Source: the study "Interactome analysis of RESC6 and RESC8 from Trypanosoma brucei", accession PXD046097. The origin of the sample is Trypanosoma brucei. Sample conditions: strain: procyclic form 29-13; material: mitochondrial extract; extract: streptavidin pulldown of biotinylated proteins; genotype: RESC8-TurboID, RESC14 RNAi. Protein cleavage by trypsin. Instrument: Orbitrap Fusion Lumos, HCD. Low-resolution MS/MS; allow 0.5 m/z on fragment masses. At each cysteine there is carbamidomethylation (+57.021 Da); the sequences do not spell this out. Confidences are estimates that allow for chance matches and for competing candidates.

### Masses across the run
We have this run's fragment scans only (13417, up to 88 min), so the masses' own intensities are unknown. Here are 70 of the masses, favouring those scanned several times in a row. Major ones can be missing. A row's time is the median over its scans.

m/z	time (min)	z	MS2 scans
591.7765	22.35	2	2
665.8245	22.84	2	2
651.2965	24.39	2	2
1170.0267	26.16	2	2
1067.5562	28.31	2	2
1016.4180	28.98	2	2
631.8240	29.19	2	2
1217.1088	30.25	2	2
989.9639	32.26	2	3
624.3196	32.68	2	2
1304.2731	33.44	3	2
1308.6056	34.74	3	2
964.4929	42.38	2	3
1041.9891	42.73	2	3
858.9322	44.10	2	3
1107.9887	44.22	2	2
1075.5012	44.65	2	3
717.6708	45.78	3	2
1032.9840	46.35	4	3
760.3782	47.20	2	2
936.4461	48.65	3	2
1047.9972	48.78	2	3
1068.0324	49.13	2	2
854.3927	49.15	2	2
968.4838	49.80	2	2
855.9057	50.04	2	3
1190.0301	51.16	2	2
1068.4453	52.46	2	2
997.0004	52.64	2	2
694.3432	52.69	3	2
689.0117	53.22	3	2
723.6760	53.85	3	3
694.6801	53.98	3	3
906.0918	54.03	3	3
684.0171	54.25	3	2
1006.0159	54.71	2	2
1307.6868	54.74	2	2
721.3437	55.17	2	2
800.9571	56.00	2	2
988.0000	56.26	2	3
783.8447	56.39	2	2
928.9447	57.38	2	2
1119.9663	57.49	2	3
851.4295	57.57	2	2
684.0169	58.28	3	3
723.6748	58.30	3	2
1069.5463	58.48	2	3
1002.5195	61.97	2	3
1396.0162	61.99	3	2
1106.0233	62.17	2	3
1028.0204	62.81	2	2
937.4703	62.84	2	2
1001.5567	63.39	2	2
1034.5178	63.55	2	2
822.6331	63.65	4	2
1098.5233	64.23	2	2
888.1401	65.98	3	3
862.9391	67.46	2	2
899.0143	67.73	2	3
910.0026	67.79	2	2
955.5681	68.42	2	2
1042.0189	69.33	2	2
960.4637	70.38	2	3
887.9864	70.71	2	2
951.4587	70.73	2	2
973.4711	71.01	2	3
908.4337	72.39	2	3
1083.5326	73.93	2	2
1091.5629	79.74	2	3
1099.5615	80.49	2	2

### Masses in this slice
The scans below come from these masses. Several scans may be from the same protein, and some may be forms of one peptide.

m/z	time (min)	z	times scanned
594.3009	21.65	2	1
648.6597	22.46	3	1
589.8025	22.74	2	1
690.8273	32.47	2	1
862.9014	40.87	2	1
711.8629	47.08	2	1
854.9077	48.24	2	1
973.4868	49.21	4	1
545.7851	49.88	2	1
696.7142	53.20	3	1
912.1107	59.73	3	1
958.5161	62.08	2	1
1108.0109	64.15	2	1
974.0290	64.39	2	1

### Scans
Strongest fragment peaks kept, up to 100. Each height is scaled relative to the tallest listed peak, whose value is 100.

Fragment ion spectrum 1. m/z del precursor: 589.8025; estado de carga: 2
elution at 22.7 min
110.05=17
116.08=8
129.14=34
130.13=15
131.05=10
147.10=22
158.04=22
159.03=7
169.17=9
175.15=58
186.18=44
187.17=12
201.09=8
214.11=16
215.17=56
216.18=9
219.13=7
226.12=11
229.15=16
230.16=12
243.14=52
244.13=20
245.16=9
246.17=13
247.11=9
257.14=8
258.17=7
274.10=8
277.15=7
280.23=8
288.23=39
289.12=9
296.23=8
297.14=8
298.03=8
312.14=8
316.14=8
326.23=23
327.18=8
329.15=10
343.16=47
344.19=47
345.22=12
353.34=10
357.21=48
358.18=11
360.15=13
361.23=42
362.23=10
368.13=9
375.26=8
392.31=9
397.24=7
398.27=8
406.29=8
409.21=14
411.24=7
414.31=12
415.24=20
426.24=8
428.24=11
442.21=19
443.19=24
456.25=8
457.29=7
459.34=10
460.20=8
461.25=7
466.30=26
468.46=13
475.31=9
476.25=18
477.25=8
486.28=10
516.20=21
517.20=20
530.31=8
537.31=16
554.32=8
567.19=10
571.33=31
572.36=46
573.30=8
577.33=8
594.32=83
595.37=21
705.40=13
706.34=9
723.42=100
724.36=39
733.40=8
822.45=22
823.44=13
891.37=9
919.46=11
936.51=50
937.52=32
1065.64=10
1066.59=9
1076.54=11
Sequences that fit: {"LENVEGAGPHR": 0.99}
Source protein: Choline dehydrogenase, putative (Tb10.70.7840, Q38CJ1)
Fragment assignments: immonium H at 110.05; y1 at 175.15; a2 at 215.17; b2 at 243.14; y2 at 312.14; a3 at 329.15; b3 at 357.21; b3 13C at 358.18; y3 at 409.21; a4 at 428.24; b4 at 456.25; y4 at 466.30; y5 at 537.31; y6-NH3 at 577.33; y6 at 594.32; y6 13C at 595.37; y7-H2O at 705.40; y7 at 723.42; y7 13C at 724.36; y8 at 822.45; y8 13C at 823.44; y9-NH3 at 919.46; y9 at 936.51; y9 13C at 937.52; y10 at 1065.64

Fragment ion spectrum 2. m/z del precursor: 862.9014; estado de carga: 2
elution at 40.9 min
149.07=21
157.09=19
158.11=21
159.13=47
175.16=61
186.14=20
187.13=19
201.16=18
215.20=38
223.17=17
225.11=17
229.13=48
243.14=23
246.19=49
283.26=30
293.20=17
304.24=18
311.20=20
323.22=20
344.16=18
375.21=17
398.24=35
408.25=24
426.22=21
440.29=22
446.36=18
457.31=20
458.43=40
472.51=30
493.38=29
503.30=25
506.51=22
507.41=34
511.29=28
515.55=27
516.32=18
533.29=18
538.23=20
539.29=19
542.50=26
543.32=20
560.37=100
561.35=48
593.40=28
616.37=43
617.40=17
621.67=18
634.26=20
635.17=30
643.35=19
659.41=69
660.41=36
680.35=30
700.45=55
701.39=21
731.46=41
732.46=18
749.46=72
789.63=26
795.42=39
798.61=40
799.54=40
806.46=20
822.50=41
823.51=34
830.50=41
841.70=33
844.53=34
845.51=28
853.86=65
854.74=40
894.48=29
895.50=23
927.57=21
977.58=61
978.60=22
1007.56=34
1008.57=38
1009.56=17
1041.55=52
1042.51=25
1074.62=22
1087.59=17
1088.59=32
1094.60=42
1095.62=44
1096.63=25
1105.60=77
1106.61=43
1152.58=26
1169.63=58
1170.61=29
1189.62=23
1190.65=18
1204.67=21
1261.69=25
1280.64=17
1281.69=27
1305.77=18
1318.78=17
Sequences that fit: {"LDGNGVQFVDM[Oxidation]QTER": 0.99}
Source protein: Uncharacterized protein (Tb11.47.0024, Q387C7)
Fragment assignments: y1-H2O at 157.09; y1-NH3 at 158.11; y1 at 175.16; a2 at 201.16; b2 at 229.13; y2 at 304.24; b5-NH3 at 440.29; b5 at 457.31; y4 at 533.29; b6-H2O at 538.23; y5 at 680.35; y6 at 795.42; y14++ at 806.46; prec-H2O++ at 853.86; y7 at 894.48; y8 at 1041.55; y8 13C at 1042.51; y9-NH3 at 1152.58; y9 at 1169.63; y9 13C at 1170.61

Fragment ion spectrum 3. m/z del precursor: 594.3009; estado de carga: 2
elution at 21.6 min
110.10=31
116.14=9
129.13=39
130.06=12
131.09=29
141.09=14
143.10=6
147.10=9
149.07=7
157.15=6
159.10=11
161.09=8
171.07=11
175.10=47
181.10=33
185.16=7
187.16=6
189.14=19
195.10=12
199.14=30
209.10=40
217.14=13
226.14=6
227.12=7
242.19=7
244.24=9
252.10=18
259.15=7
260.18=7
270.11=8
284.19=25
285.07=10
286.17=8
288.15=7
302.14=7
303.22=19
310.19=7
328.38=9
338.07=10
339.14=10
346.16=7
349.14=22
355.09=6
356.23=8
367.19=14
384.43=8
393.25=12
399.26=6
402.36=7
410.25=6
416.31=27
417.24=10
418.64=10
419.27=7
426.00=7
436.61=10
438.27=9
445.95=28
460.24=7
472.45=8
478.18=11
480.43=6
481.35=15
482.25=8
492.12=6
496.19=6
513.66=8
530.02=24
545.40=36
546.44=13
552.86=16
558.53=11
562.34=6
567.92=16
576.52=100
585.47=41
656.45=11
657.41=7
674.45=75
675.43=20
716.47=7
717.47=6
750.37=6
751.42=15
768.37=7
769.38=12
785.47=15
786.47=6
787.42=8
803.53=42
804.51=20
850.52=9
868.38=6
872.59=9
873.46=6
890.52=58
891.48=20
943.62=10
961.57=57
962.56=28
Sequences that fit: {"EPASEEELKR": 0.99}
Source protein: PROP1-like PPR domain-containing protein (TB927.1.2990, Q4GYS4)
Fragment assignments: y1-H2O at 157.15; y1 at 175.10; a2 at 199.14; b2-H2O at 209.10; b2 at 227.12; a3 at 270.11; y2 at 303.22; b4-H2O at 367.19; y3-NH3 at 399.26; y6++ at 402.36; y3 at 416.31; y3 13C at 417.24; y7++ at 445.95; y8++ at 481.35; b5-H2O at 496.19; y9++ at 530.02; y4 at 545.40; y4 13C at 546.44; prec-H2O++ at 585.47; y5-H2O at 656.45; y5 at 674.45; y5 13C at 675.43; y6-H2O at 785.47; y6 at 803.53; y6 13C at 804.51; y7 at 890.52; y7 13C at 891.48; y8 at 961.57; y8 13C at 962.56

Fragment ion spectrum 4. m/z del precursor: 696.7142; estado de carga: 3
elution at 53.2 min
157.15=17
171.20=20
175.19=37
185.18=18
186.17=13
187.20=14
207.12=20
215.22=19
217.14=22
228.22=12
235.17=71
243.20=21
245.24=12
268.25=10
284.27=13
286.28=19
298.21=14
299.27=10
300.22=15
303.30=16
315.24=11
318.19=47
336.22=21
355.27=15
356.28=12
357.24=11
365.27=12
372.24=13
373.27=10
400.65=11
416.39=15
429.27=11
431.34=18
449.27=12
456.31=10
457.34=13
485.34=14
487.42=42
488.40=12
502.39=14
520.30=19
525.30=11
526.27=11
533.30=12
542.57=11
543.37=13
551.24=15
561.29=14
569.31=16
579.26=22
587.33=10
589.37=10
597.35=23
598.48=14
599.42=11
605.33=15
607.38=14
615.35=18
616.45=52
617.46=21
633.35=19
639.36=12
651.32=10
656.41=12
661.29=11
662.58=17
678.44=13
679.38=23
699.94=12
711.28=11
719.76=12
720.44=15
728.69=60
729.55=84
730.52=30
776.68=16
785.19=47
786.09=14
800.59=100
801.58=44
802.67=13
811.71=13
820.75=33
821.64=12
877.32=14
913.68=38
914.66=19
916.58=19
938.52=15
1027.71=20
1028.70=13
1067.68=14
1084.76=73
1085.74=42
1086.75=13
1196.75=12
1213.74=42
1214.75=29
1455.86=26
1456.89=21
Sequences that fit: {"M[Oxidation]STLALGGQEGNLALEALKR": 0.99}
Source protein: Uncharacterized protein (Tb11.47.0024, Q387C7)
Fragment assignments: y1-H2O at 157.15; y1 at 175.19; a2 at 207.12; b2-H2O at 217.14; b2 at 235.17; y2-NH3 at 286.28; y2 at 303.30; b3-H2O at 318.19; b3 at 336.22; y3 at 416.39; b4 at 449.27; y8++ at 457.34; y4 at 487.42; y4 13C at 488.40; b5 at 520.30; y11++ at 607.38; b6-H2O at 615.35; y5 at 616.45; y5 13C at 617.46; b6 at 633.35; y13++ at 699.94; y14++ at 728.69; y6 at 729.55; y6 13C at 730.52; y15++ at 785.19; y7 at 800.59; y16++ at 820.75; y17++ at 877.32; y8 at 913.68; y8 13C at 914.66; y9 at 1027.71; y9 13C at 1028.70; y10 at 1084.76; y10 13C at 1085.74; y11-NH3 at 1196.75; y11 at 1213.74; y11 13C at 1214.75; y14 at 1455.86; y14 13C at 1456.89

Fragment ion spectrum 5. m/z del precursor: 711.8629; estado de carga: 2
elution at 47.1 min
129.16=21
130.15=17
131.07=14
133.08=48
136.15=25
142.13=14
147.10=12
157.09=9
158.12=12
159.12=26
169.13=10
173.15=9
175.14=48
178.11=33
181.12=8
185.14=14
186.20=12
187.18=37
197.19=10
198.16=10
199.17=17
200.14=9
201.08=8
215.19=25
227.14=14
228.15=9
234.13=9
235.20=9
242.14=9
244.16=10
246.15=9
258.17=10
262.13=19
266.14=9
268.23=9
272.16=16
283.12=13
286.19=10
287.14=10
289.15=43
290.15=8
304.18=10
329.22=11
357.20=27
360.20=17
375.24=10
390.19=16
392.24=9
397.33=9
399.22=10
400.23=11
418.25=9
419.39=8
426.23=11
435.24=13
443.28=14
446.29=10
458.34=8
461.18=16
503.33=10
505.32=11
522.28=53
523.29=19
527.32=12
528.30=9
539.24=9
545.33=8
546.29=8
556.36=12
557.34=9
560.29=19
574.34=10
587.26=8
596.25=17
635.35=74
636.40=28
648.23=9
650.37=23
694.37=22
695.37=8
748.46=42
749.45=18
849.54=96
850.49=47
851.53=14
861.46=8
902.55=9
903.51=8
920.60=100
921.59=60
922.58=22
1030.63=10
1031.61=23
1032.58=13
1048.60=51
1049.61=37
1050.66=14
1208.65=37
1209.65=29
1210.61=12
Sequences that fit: {"LTCQATILSMER": 0.99}
Source protein: PROP1-like PPR domain-containing protein (TB927.1.2990, Q4GYS4)
Fragment assignments: y1-NH3 at 158.12; y1 at 175.14; a2 at 187.18; b2-H2O at 197.19; b2 at 215.19; y2-H2O at 286.19; y2-NH3 at 287.14; y2 at 304.18; b3-H2O at 357.20; b3 at 375.24; y3-NH3 at 418.25; y3 at 435.24; b4 at 503.33; y4 at 522.28; y4 13C at 523.29; b5-H2O at 556.36; b5 at 574.34; y5 at 635.35; y5 13C at 636.40; y6 at 748.46; y6 13C at 749.45; y7 at 849.54; y7 13C at 850.49; y8-H2O at 902.55; y8 at 920.60; y8 13C at 921.59; y9-H2O at 1030.63; y9-NH3 at 1031.61; y9-NH3 13C at 1032.58; y9 at 1048.60; y9 13C at 1049.61; y10 at 1208.65; y10 13C at 1209.65

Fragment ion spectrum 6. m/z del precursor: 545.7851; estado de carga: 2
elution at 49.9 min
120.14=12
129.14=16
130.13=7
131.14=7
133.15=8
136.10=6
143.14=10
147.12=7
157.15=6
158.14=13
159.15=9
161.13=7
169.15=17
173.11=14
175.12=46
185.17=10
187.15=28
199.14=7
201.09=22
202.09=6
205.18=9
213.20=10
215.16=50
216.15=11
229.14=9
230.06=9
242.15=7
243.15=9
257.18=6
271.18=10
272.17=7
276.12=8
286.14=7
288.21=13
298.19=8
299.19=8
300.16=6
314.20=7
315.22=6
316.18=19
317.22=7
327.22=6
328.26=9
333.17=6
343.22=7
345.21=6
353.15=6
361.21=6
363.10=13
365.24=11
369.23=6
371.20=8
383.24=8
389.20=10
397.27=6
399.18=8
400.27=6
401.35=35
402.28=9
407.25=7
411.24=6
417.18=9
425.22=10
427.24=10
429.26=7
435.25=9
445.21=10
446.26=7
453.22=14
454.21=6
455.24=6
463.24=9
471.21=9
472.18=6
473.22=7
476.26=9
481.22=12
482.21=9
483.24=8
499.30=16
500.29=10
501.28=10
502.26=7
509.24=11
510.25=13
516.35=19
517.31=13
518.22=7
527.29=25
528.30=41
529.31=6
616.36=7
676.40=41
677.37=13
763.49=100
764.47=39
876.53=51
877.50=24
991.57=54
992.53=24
Sequences that fit: {"VDLSCDLLR": 0.99}
Source protein: Uncharacterized protein (Tb11.47.0024, Q387C7)
Fragment assignments: y1-H2O at 157.15; y1-NH3 at 158.14; y1 at 175.12; a2 at 187.15; b2 at 215.16; y2-NH3 at 271.18; y2 at 288.21; b3 at 328.26; b4-H2O at 397.27; y3 at 401.35; y3 13C at 402.28; y4-NH3 at 499.30; y4 at 516.35; y5 at 676.40; y5 13C at 677.37; y6 at 763.49; y6 13C at 764.47; y7 at 876.53; y7 13C at 877.50; y8 at 991.57; y8 13C at 992.53

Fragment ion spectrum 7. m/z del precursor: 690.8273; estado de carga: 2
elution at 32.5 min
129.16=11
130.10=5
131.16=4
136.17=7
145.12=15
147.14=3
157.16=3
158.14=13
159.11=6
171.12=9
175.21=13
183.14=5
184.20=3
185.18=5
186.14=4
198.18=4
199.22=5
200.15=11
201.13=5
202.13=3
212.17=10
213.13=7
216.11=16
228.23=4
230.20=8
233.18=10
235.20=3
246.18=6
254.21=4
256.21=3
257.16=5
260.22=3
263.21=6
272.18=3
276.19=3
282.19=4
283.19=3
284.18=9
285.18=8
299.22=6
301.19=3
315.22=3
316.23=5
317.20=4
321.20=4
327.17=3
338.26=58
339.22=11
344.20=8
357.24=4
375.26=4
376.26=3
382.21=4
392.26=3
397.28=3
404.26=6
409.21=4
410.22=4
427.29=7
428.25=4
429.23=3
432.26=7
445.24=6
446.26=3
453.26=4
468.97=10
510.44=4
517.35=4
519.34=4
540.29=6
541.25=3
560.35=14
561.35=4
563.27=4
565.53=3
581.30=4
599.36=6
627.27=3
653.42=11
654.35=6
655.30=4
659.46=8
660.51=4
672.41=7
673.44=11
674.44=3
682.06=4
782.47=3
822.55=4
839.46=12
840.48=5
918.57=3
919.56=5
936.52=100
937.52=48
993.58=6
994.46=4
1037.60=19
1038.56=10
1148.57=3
Sequences that fit: {"SGAQTPGELSDYR": 0.99}
Source protein: PROP1-like PPR domain-containing protein (TB927.1.2990, Q4GYS4)
Fragment assignments: immonium Y at 136.17; b2 at 145.12; y1-H2O at 157.16; y1-NH3 at 158.14; y1 at 175.21; b3-H2O at 198.18; b3 at 216.11; a4 at 316.23; y2-NH3 at 321.20; b4-NH3 at 327.17; y2 at 338.26; b4 at 344.20; b5-H2O at 427.29; b5 at 445.24; y3 at 453.26; y8++ at 468.97; y4 at 540.29; y4 13C at 541.25; b7-H2O at 581.30; b7 at 599.36; y5 at 653.42; y5 13C at 654.35; y6 at 782.47; y7 at 839.46; y7 13C at 840.48; y8-H2O at 918.57; y8 at 936.52; y8 13C at 937.52; y9 at 1037.60; y9 13C at 1038.56; y10-NH3 at 1148.57

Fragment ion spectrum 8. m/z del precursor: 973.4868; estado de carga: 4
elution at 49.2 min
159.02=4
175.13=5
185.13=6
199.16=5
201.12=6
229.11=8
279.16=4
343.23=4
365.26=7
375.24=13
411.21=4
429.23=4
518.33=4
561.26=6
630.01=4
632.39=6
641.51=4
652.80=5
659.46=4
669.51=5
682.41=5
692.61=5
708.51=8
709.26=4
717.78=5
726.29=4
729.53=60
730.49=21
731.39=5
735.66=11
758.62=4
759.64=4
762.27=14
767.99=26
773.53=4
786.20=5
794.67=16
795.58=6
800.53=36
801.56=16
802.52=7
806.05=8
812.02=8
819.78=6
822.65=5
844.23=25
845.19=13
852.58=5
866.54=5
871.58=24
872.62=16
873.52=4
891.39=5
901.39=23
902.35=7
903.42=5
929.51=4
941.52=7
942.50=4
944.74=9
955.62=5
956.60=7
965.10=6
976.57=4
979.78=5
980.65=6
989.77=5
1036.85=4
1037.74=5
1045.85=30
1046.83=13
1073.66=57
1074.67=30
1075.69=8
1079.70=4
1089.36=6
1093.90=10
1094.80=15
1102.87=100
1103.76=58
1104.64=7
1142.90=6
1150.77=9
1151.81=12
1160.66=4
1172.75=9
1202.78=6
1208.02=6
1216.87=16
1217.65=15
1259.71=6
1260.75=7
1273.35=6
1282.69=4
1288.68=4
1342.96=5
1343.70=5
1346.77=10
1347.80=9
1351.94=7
Sequences that fit: {"IICGTHGAGIVAHQTAVNSSDNPMLSSVTTAAPAADLSR": 0.99}
Source protein: Uncharacterized protein (Tb11.47.0024, Q387C7)
Fragment assignments: y1 at 175.13; y3 at 375.24; y6 at 632.39; b6 at 682.41; b14++ at 708.51; y7 at 729.53; y7 13C at 730.49; b22+++ at 735.66; b23+++ at 767.99; b16++ at 794.67; y8 at 800.53; y8 13C at 801.56; b17++ at 844.23; y9 at 871.58; y9 13C at 872.62; b19++ at 944.74; y10-NH3 at 955.62; b10 at 980.65; b21++ or y21++ at 1045.85; y11 at 1073.66; y11 13C at 1074.67; b11 at 1079.70; b22++ at 1102.87; b12 at 1150.77; y12 at 1172.75; b24++ at 1216.87; y13 at 1259.71; b25++ at 1273.35; y14 at 1346.77; y14 13C at 1347.80

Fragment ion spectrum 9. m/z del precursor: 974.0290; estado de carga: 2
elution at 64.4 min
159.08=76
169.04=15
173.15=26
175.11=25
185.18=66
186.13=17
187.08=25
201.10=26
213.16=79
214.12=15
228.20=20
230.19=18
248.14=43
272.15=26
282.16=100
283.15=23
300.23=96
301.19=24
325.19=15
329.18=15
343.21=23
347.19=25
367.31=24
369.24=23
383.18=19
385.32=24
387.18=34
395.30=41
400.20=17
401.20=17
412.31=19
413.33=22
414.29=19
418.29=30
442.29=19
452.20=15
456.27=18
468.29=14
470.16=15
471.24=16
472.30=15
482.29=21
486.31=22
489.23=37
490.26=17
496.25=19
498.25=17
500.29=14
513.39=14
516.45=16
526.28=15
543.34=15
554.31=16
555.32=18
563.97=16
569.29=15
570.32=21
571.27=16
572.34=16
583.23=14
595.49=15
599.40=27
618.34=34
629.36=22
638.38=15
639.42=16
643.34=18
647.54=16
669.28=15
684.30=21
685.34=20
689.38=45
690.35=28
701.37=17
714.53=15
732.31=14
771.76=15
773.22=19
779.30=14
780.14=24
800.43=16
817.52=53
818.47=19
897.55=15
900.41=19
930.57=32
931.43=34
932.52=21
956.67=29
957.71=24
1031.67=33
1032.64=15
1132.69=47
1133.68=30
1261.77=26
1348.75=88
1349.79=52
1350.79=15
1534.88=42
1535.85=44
Sequences that fit: {"LVSLWSETTLQAEAAVTK": 0.99}
Source protein: Uncharacterized protein (Tb11.47.0024, Q387C7)
Fragment assignments: immonium W at 159.08; a2 at 185.18; b2 at 213.16; y2-H2O at 230.19; y2 at 248.14; a3 at 272.15; b3-H2O at 282.16; b3 at 300.23; y3 at 347.19; a4 at 385.32; b4-H2O at 395.30; b4 at 413.33; y4 at 418.29; y5 at 489.23; y10++ at 516.45; b5 at 599.40; y6 at 618.34; y7 at 689.38; y8-NH3 at 800.43; y8 at 817.52; y8 13C at 818.47; y9 at 930.57; y10 at 1031.67; y10 13C at 1032.64; y11 at 1132.69; y11 13C at 1133.68; y12 at 1261.77; y13 at 1348.75; y13 13C at 1349.79; y14 at 1534.88; y14 13C at 1535.85

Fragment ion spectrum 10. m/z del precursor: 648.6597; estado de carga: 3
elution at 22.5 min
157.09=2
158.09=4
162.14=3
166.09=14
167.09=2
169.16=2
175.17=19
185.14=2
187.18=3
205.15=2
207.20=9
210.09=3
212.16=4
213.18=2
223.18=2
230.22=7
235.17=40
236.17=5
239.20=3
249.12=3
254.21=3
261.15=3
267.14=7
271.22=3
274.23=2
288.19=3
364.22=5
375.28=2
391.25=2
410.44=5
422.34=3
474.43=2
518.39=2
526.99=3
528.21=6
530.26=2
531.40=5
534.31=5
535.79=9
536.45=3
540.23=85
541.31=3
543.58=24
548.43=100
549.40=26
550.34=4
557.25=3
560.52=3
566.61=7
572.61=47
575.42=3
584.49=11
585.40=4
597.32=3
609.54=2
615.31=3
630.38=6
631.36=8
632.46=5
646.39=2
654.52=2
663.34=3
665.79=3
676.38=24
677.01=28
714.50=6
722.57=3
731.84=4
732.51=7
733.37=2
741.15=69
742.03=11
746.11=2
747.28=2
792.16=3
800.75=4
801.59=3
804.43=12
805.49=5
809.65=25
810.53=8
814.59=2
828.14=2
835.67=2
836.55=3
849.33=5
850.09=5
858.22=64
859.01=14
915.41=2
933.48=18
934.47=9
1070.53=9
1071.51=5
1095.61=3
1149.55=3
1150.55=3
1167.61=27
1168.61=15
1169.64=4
Sequences that fit: {"TKPHEGTGTSERDPYIR": 0.99}
Source protein: Uncharacterized protein (Tb11.47.0024, Q387C7)
Fragment assignments: y1 at 175.17; b2-H2O at 212.16; b2 at 230.22; y2 at 288.19; y14+++ at 540.23; y4 at 548.43; y4 13C at 549.40; y15+++ at 572.61; y10++ at 597.32; y5 at 663.34; y12++ at 676.38; y13++ at 741.15; y14++ at 809.65; y15++ at 858.22

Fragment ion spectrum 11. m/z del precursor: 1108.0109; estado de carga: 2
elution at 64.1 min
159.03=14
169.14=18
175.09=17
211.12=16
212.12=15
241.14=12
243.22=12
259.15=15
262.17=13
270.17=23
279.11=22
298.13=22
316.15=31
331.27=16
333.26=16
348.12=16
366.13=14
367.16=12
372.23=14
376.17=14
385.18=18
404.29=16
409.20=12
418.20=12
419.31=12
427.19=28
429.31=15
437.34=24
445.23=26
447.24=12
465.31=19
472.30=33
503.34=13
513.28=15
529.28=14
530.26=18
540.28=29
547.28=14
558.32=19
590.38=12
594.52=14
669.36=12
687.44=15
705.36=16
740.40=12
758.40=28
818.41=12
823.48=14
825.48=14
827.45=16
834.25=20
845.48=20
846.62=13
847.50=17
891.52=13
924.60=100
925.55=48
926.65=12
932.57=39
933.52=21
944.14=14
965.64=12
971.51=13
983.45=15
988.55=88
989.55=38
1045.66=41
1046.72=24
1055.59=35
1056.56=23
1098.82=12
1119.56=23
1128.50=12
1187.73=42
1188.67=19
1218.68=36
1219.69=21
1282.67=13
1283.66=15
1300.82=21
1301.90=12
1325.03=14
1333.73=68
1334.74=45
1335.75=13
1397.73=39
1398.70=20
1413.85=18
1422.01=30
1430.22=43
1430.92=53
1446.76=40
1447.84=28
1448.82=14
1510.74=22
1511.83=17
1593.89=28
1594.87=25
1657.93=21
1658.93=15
Sequences that fit: {"EGEELFIDYMPGNTM[Oxidation]PLSR": 0.99}
Source protein: SET domain-containing protein (Tb03.27F10.740, Q57WV8)
Fragment assignments: a2 at 159.03; b2-H2O at 169.14; y1 at 175.09; y2 at 262.17; b3-H2O at 298.13; b3 at 316.15; b4-H2O at 427.19; b4 at 445.23; y4 at 472.30; a5 at 530.26; b5-H2O at 540.28; b5 at 558.32; b6-H2O at 687.44; b6 at 705.36; b7 at 818.41; y8 at 891.52; b8 at 933.52; y9-NH3 at 971.51; y9 at 988.55; y9 13C at 989.55; y10 at 1119.56; y11 at 1282.67; y12 at 1397.73; y12 13C at 1398.70; y13 at 1510.74; y13 13C at 1511.83; y14 at 1657.93; y14 13C at 1658.93

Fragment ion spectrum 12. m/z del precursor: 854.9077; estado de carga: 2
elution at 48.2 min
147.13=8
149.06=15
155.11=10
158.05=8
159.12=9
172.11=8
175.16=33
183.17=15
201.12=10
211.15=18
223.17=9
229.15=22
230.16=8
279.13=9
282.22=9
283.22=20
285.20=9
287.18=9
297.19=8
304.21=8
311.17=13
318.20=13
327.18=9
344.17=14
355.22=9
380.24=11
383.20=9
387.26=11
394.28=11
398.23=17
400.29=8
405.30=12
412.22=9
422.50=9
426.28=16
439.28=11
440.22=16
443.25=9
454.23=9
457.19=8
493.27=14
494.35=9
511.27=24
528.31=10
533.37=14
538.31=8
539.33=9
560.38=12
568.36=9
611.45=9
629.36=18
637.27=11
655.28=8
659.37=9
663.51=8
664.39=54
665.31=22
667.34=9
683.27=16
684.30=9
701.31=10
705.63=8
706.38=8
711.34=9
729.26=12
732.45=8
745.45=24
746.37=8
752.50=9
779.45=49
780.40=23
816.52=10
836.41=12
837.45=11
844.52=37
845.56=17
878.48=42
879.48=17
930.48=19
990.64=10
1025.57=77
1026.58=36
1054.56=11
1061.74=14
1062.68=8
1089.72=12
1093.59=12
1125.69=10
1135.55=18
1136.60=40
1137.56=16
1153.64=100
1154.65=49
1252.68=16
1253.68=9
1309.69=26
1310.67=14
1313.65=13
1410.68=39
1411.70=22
Compared with scan 2, this peptide measures about 15.99 Da lighter. Shared peaks include scan 2's b2, b5, y1, y2 and y4. Moved by the same mass: that scan's y5 to 664.39, y6 to 779.45, y7 to 878.48, y8 to 1025.57, y9 to 1153.64.
Sequences that fit: {"LDGNGVQFVDMQTER": 0.99}
Source protein: Uncharacterized protein (Tb11.47.0024, Q387C7)
Fragment assignments: y1-NH3 at 158.05; y1 at 175.16; a2 at 201.12; b2-H2O at 211.15; b2 at 229.15; y2-NH3 at 287.18; y2 at 304.21; b4-NH3 at 383.20; y3-H2O at 387.26; b4 at 400.29; y3 at 405.30; b5-H2O at 439.28; b5-NH3 at 440.22; b5 at 457.19; a6 at 528.31; y4 at 533.37; b6-H2O at 538.31; b6-NH3 at 539.33; y5 at 664.39; y5 13C at 665.31; b7-NH3 at 667.34; y6 at 779.45; y6 13C at 780.40; y7 at 878.48; y7 13C at 879.48; b9 at 930.48; y8 at 1025.57; y8 13C at 1026.58; y9-H2O at 1135.55; y9-NH3 at 1136.60; y9-NH3 13C at 1137.56; y9 at 1153.64; y9 13C at 1154.65; y10 at 1252.68; y10 13C at 1253.68; y11 at 1309.69; y11 13C at 1310.67

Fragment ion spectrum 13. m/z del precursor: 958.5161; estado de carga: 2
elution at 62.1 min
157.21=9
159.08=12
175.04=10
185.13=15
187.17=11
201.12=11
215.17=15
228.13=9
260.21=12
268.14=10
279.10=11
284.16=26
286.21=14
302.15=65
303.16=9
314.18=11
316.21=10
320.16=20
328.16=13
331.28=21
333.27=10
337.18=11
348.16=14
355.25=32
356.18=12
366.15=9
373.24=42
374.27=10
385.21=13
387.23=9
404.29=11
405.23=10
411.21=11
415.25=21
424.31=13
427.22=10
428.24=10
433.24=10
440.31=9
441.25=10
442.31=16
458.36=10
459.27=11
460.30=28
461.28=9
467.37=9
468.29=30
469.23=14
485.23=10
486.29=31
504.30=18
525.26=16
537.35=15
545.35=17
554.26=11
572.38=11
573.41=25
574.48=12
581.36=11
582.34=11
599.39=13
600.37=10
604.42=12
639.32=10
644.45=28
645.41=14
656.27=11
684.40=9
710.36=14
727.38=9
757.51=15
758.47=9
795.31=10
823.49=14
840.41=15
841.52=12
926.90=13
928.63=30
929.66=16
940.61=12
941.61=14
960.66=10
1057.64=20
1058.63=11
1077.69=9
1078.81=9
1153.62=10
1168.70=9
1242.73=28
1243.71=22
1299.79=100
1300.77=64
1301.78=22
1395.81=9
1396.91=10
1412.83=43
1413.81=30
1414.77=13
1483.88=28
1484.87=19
Sequences that fit: {"MSTLALGGQEGNLALEALK": 0.99}
Source protein: Uncharacterized protein (Tb11.47.0024, Q387C7)
Fragment assignments: b2-H2O at 201.12; y2 at 260.21; b3-H2O at 302.15; b3 at 320.16; y3 at 331.28; b4-H2O at 415.25; b4 at 433.24; y4-H2O at 442.31; y4 at 460.30; y4 13C at 461.28; b5-H2O at 486.29; b5 at 504.30; y5 at 573.41; y5 13C at 574.48; b6-H2O at 599.39; y6 at 644.45; y6 13C at 645.41; y7 at 757.51; y7 13C at 758.47; y9 at 928.63; y9 13C at 929.66; y10 at 1057.64; y10 13C at 1058.63; y11-NH3 at 1168.70; y12 at 1242.73; y12 13C at 1243.71; y13 at 1299.79; y13 13C at 1300.77; y14-NH3 at 1395.81; y14 at 1412.83; y14 13C at 1413.81; y15 at 1483.88; y15 13C at 1484.87

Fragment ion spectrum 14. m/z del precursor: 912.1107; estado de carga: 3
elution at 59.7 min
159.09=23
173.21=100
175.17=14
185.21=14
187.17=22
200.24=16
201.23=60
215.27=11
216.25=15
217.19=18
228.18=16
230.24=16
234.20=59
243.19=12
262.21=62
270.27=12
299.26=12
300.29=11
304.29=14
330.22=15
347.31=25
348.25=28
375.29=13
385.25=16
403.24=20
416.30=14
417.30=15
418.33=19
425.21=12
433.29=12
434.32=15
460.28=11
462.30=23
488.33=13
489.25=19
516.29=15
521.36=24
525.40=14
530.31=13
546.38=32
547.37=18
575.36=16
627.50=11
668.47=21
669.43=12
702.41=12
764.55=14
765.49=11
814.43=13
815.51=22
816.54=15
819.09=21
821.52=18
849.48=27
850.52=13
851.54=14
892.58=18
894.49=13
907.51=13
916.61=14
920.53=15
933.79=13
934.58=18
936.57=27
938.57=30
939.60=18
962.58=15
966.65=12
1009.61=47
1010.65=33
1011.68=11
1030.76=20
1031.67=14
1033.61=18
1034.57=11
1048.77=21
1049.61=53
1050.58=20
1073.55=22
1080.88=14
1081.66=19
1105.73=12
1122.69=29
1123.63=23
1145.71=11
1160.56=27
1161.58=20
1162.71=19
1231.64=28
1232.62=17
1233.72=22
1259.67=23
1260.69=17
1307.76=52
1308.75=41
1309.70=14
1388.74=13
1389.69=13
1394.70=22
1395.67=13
Sequences that fit: {"LSPYKSDEEIALENDNTFFSSLSK": 0.99}
Source protein: PROP1-like PPR domain-containing protein (TB927.1.2990, Q4GYS4)
Fragment assignments: a2 at 173.21; b2 at 201.23; y2-H2O at 216.25; y2-NH3 at 217.19; y2 at 234.20; a3 at 270.27; y3 at 347.31; y4-H2O at 416.30; y4-NH3 at 417.30; a4 at 433.29; y4 at 434.32; y5 at 521.36; b9++ at 525.40; y6 at 668.47; y6 13C at 669.43; y7 at 815.51; y7 13C at 816.54; y8 at 916.61; b8 at 920.53; b9 at 1049.61; b9 13C at 1050.58; y19++ at 1073.55; y10 at 1145.71; b11 at 1233.72; y11 at 1259.67; y11 13C at 1260.69; y12 at 1388.74; y12 13C at 1389.69

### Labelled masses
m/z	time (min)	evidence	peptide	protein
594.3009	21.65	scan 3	EPASEEELKR	PROP1-like PPR domain-containing protein (Q4GYS4)
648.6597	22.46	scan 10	TKPHEGTGTSERDPYIR	Uncharacterized protein (Q387C7)
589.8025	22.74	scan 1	LENVEGAGPHR	Choline dehydrogenase, putative (Q38CJ1)
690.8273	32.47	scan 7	SGAQTPGELSDYR	PROP1-like PPR domain-containing protein (Q4GYS4)
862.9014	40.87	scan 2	LDGNGVQFVDM[Oxidation]QTER	Uncharacterized protein (Q387C7)
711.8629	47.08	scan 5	LTCQATILSMER	PROP1-like PPR domain-containing protein (Q4GYS4)
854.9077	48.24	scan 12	LDGNGVQFVDMQTER	Uncharacterized protein (Q387C7)
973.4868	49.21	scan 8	IICGTHGAGIVAHQTAVNSSDNPMLSSVTTAAPAADLSR	Uncharacterized protein (Q387C7)
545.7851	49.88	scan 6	VDLSCDLLR	Uncharacterized protein (Q387C7)
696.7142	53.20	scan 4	M[Oxidation]STLALGGQEGNLALEALKR	Uncharacterized protein (Q387C7)
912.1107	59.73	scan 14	LSPYKSDEEIALENDNTFFSSLSK	PROP1-like PPR domain-containing protein (Q4GYS4)
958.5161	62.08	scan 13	MSTLALGGQEGNLALEALK	Uncharacterized protein (Q387C7)
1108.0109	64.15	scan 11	EGEELFIDYMPGNTM[Oxidation]PLSR	Tb03.27F10.740
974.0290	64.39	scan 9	LVSLWSETTLQAEAAVTK	Uncharacterized protein (Q387C7)

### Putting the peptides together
- Scans 2, 4, 6, 8, 9, 10, 12 and 13: 7 peptides of Uncharacterized protein (Tb11.47.0024, Q387C7). These scans cover residues 37-92, 185-202, 225-244, 558-566 and 717-731 of its 874 residues.
- Scans 3, 5, 7 and 14: 4 peptides of PROP1-like PPR domain-containing protein (TB927.1.2990, Q4GYS4). These scans cover residues 490-501, 827-839, 877-900 and 984-993 of its 1024 residues.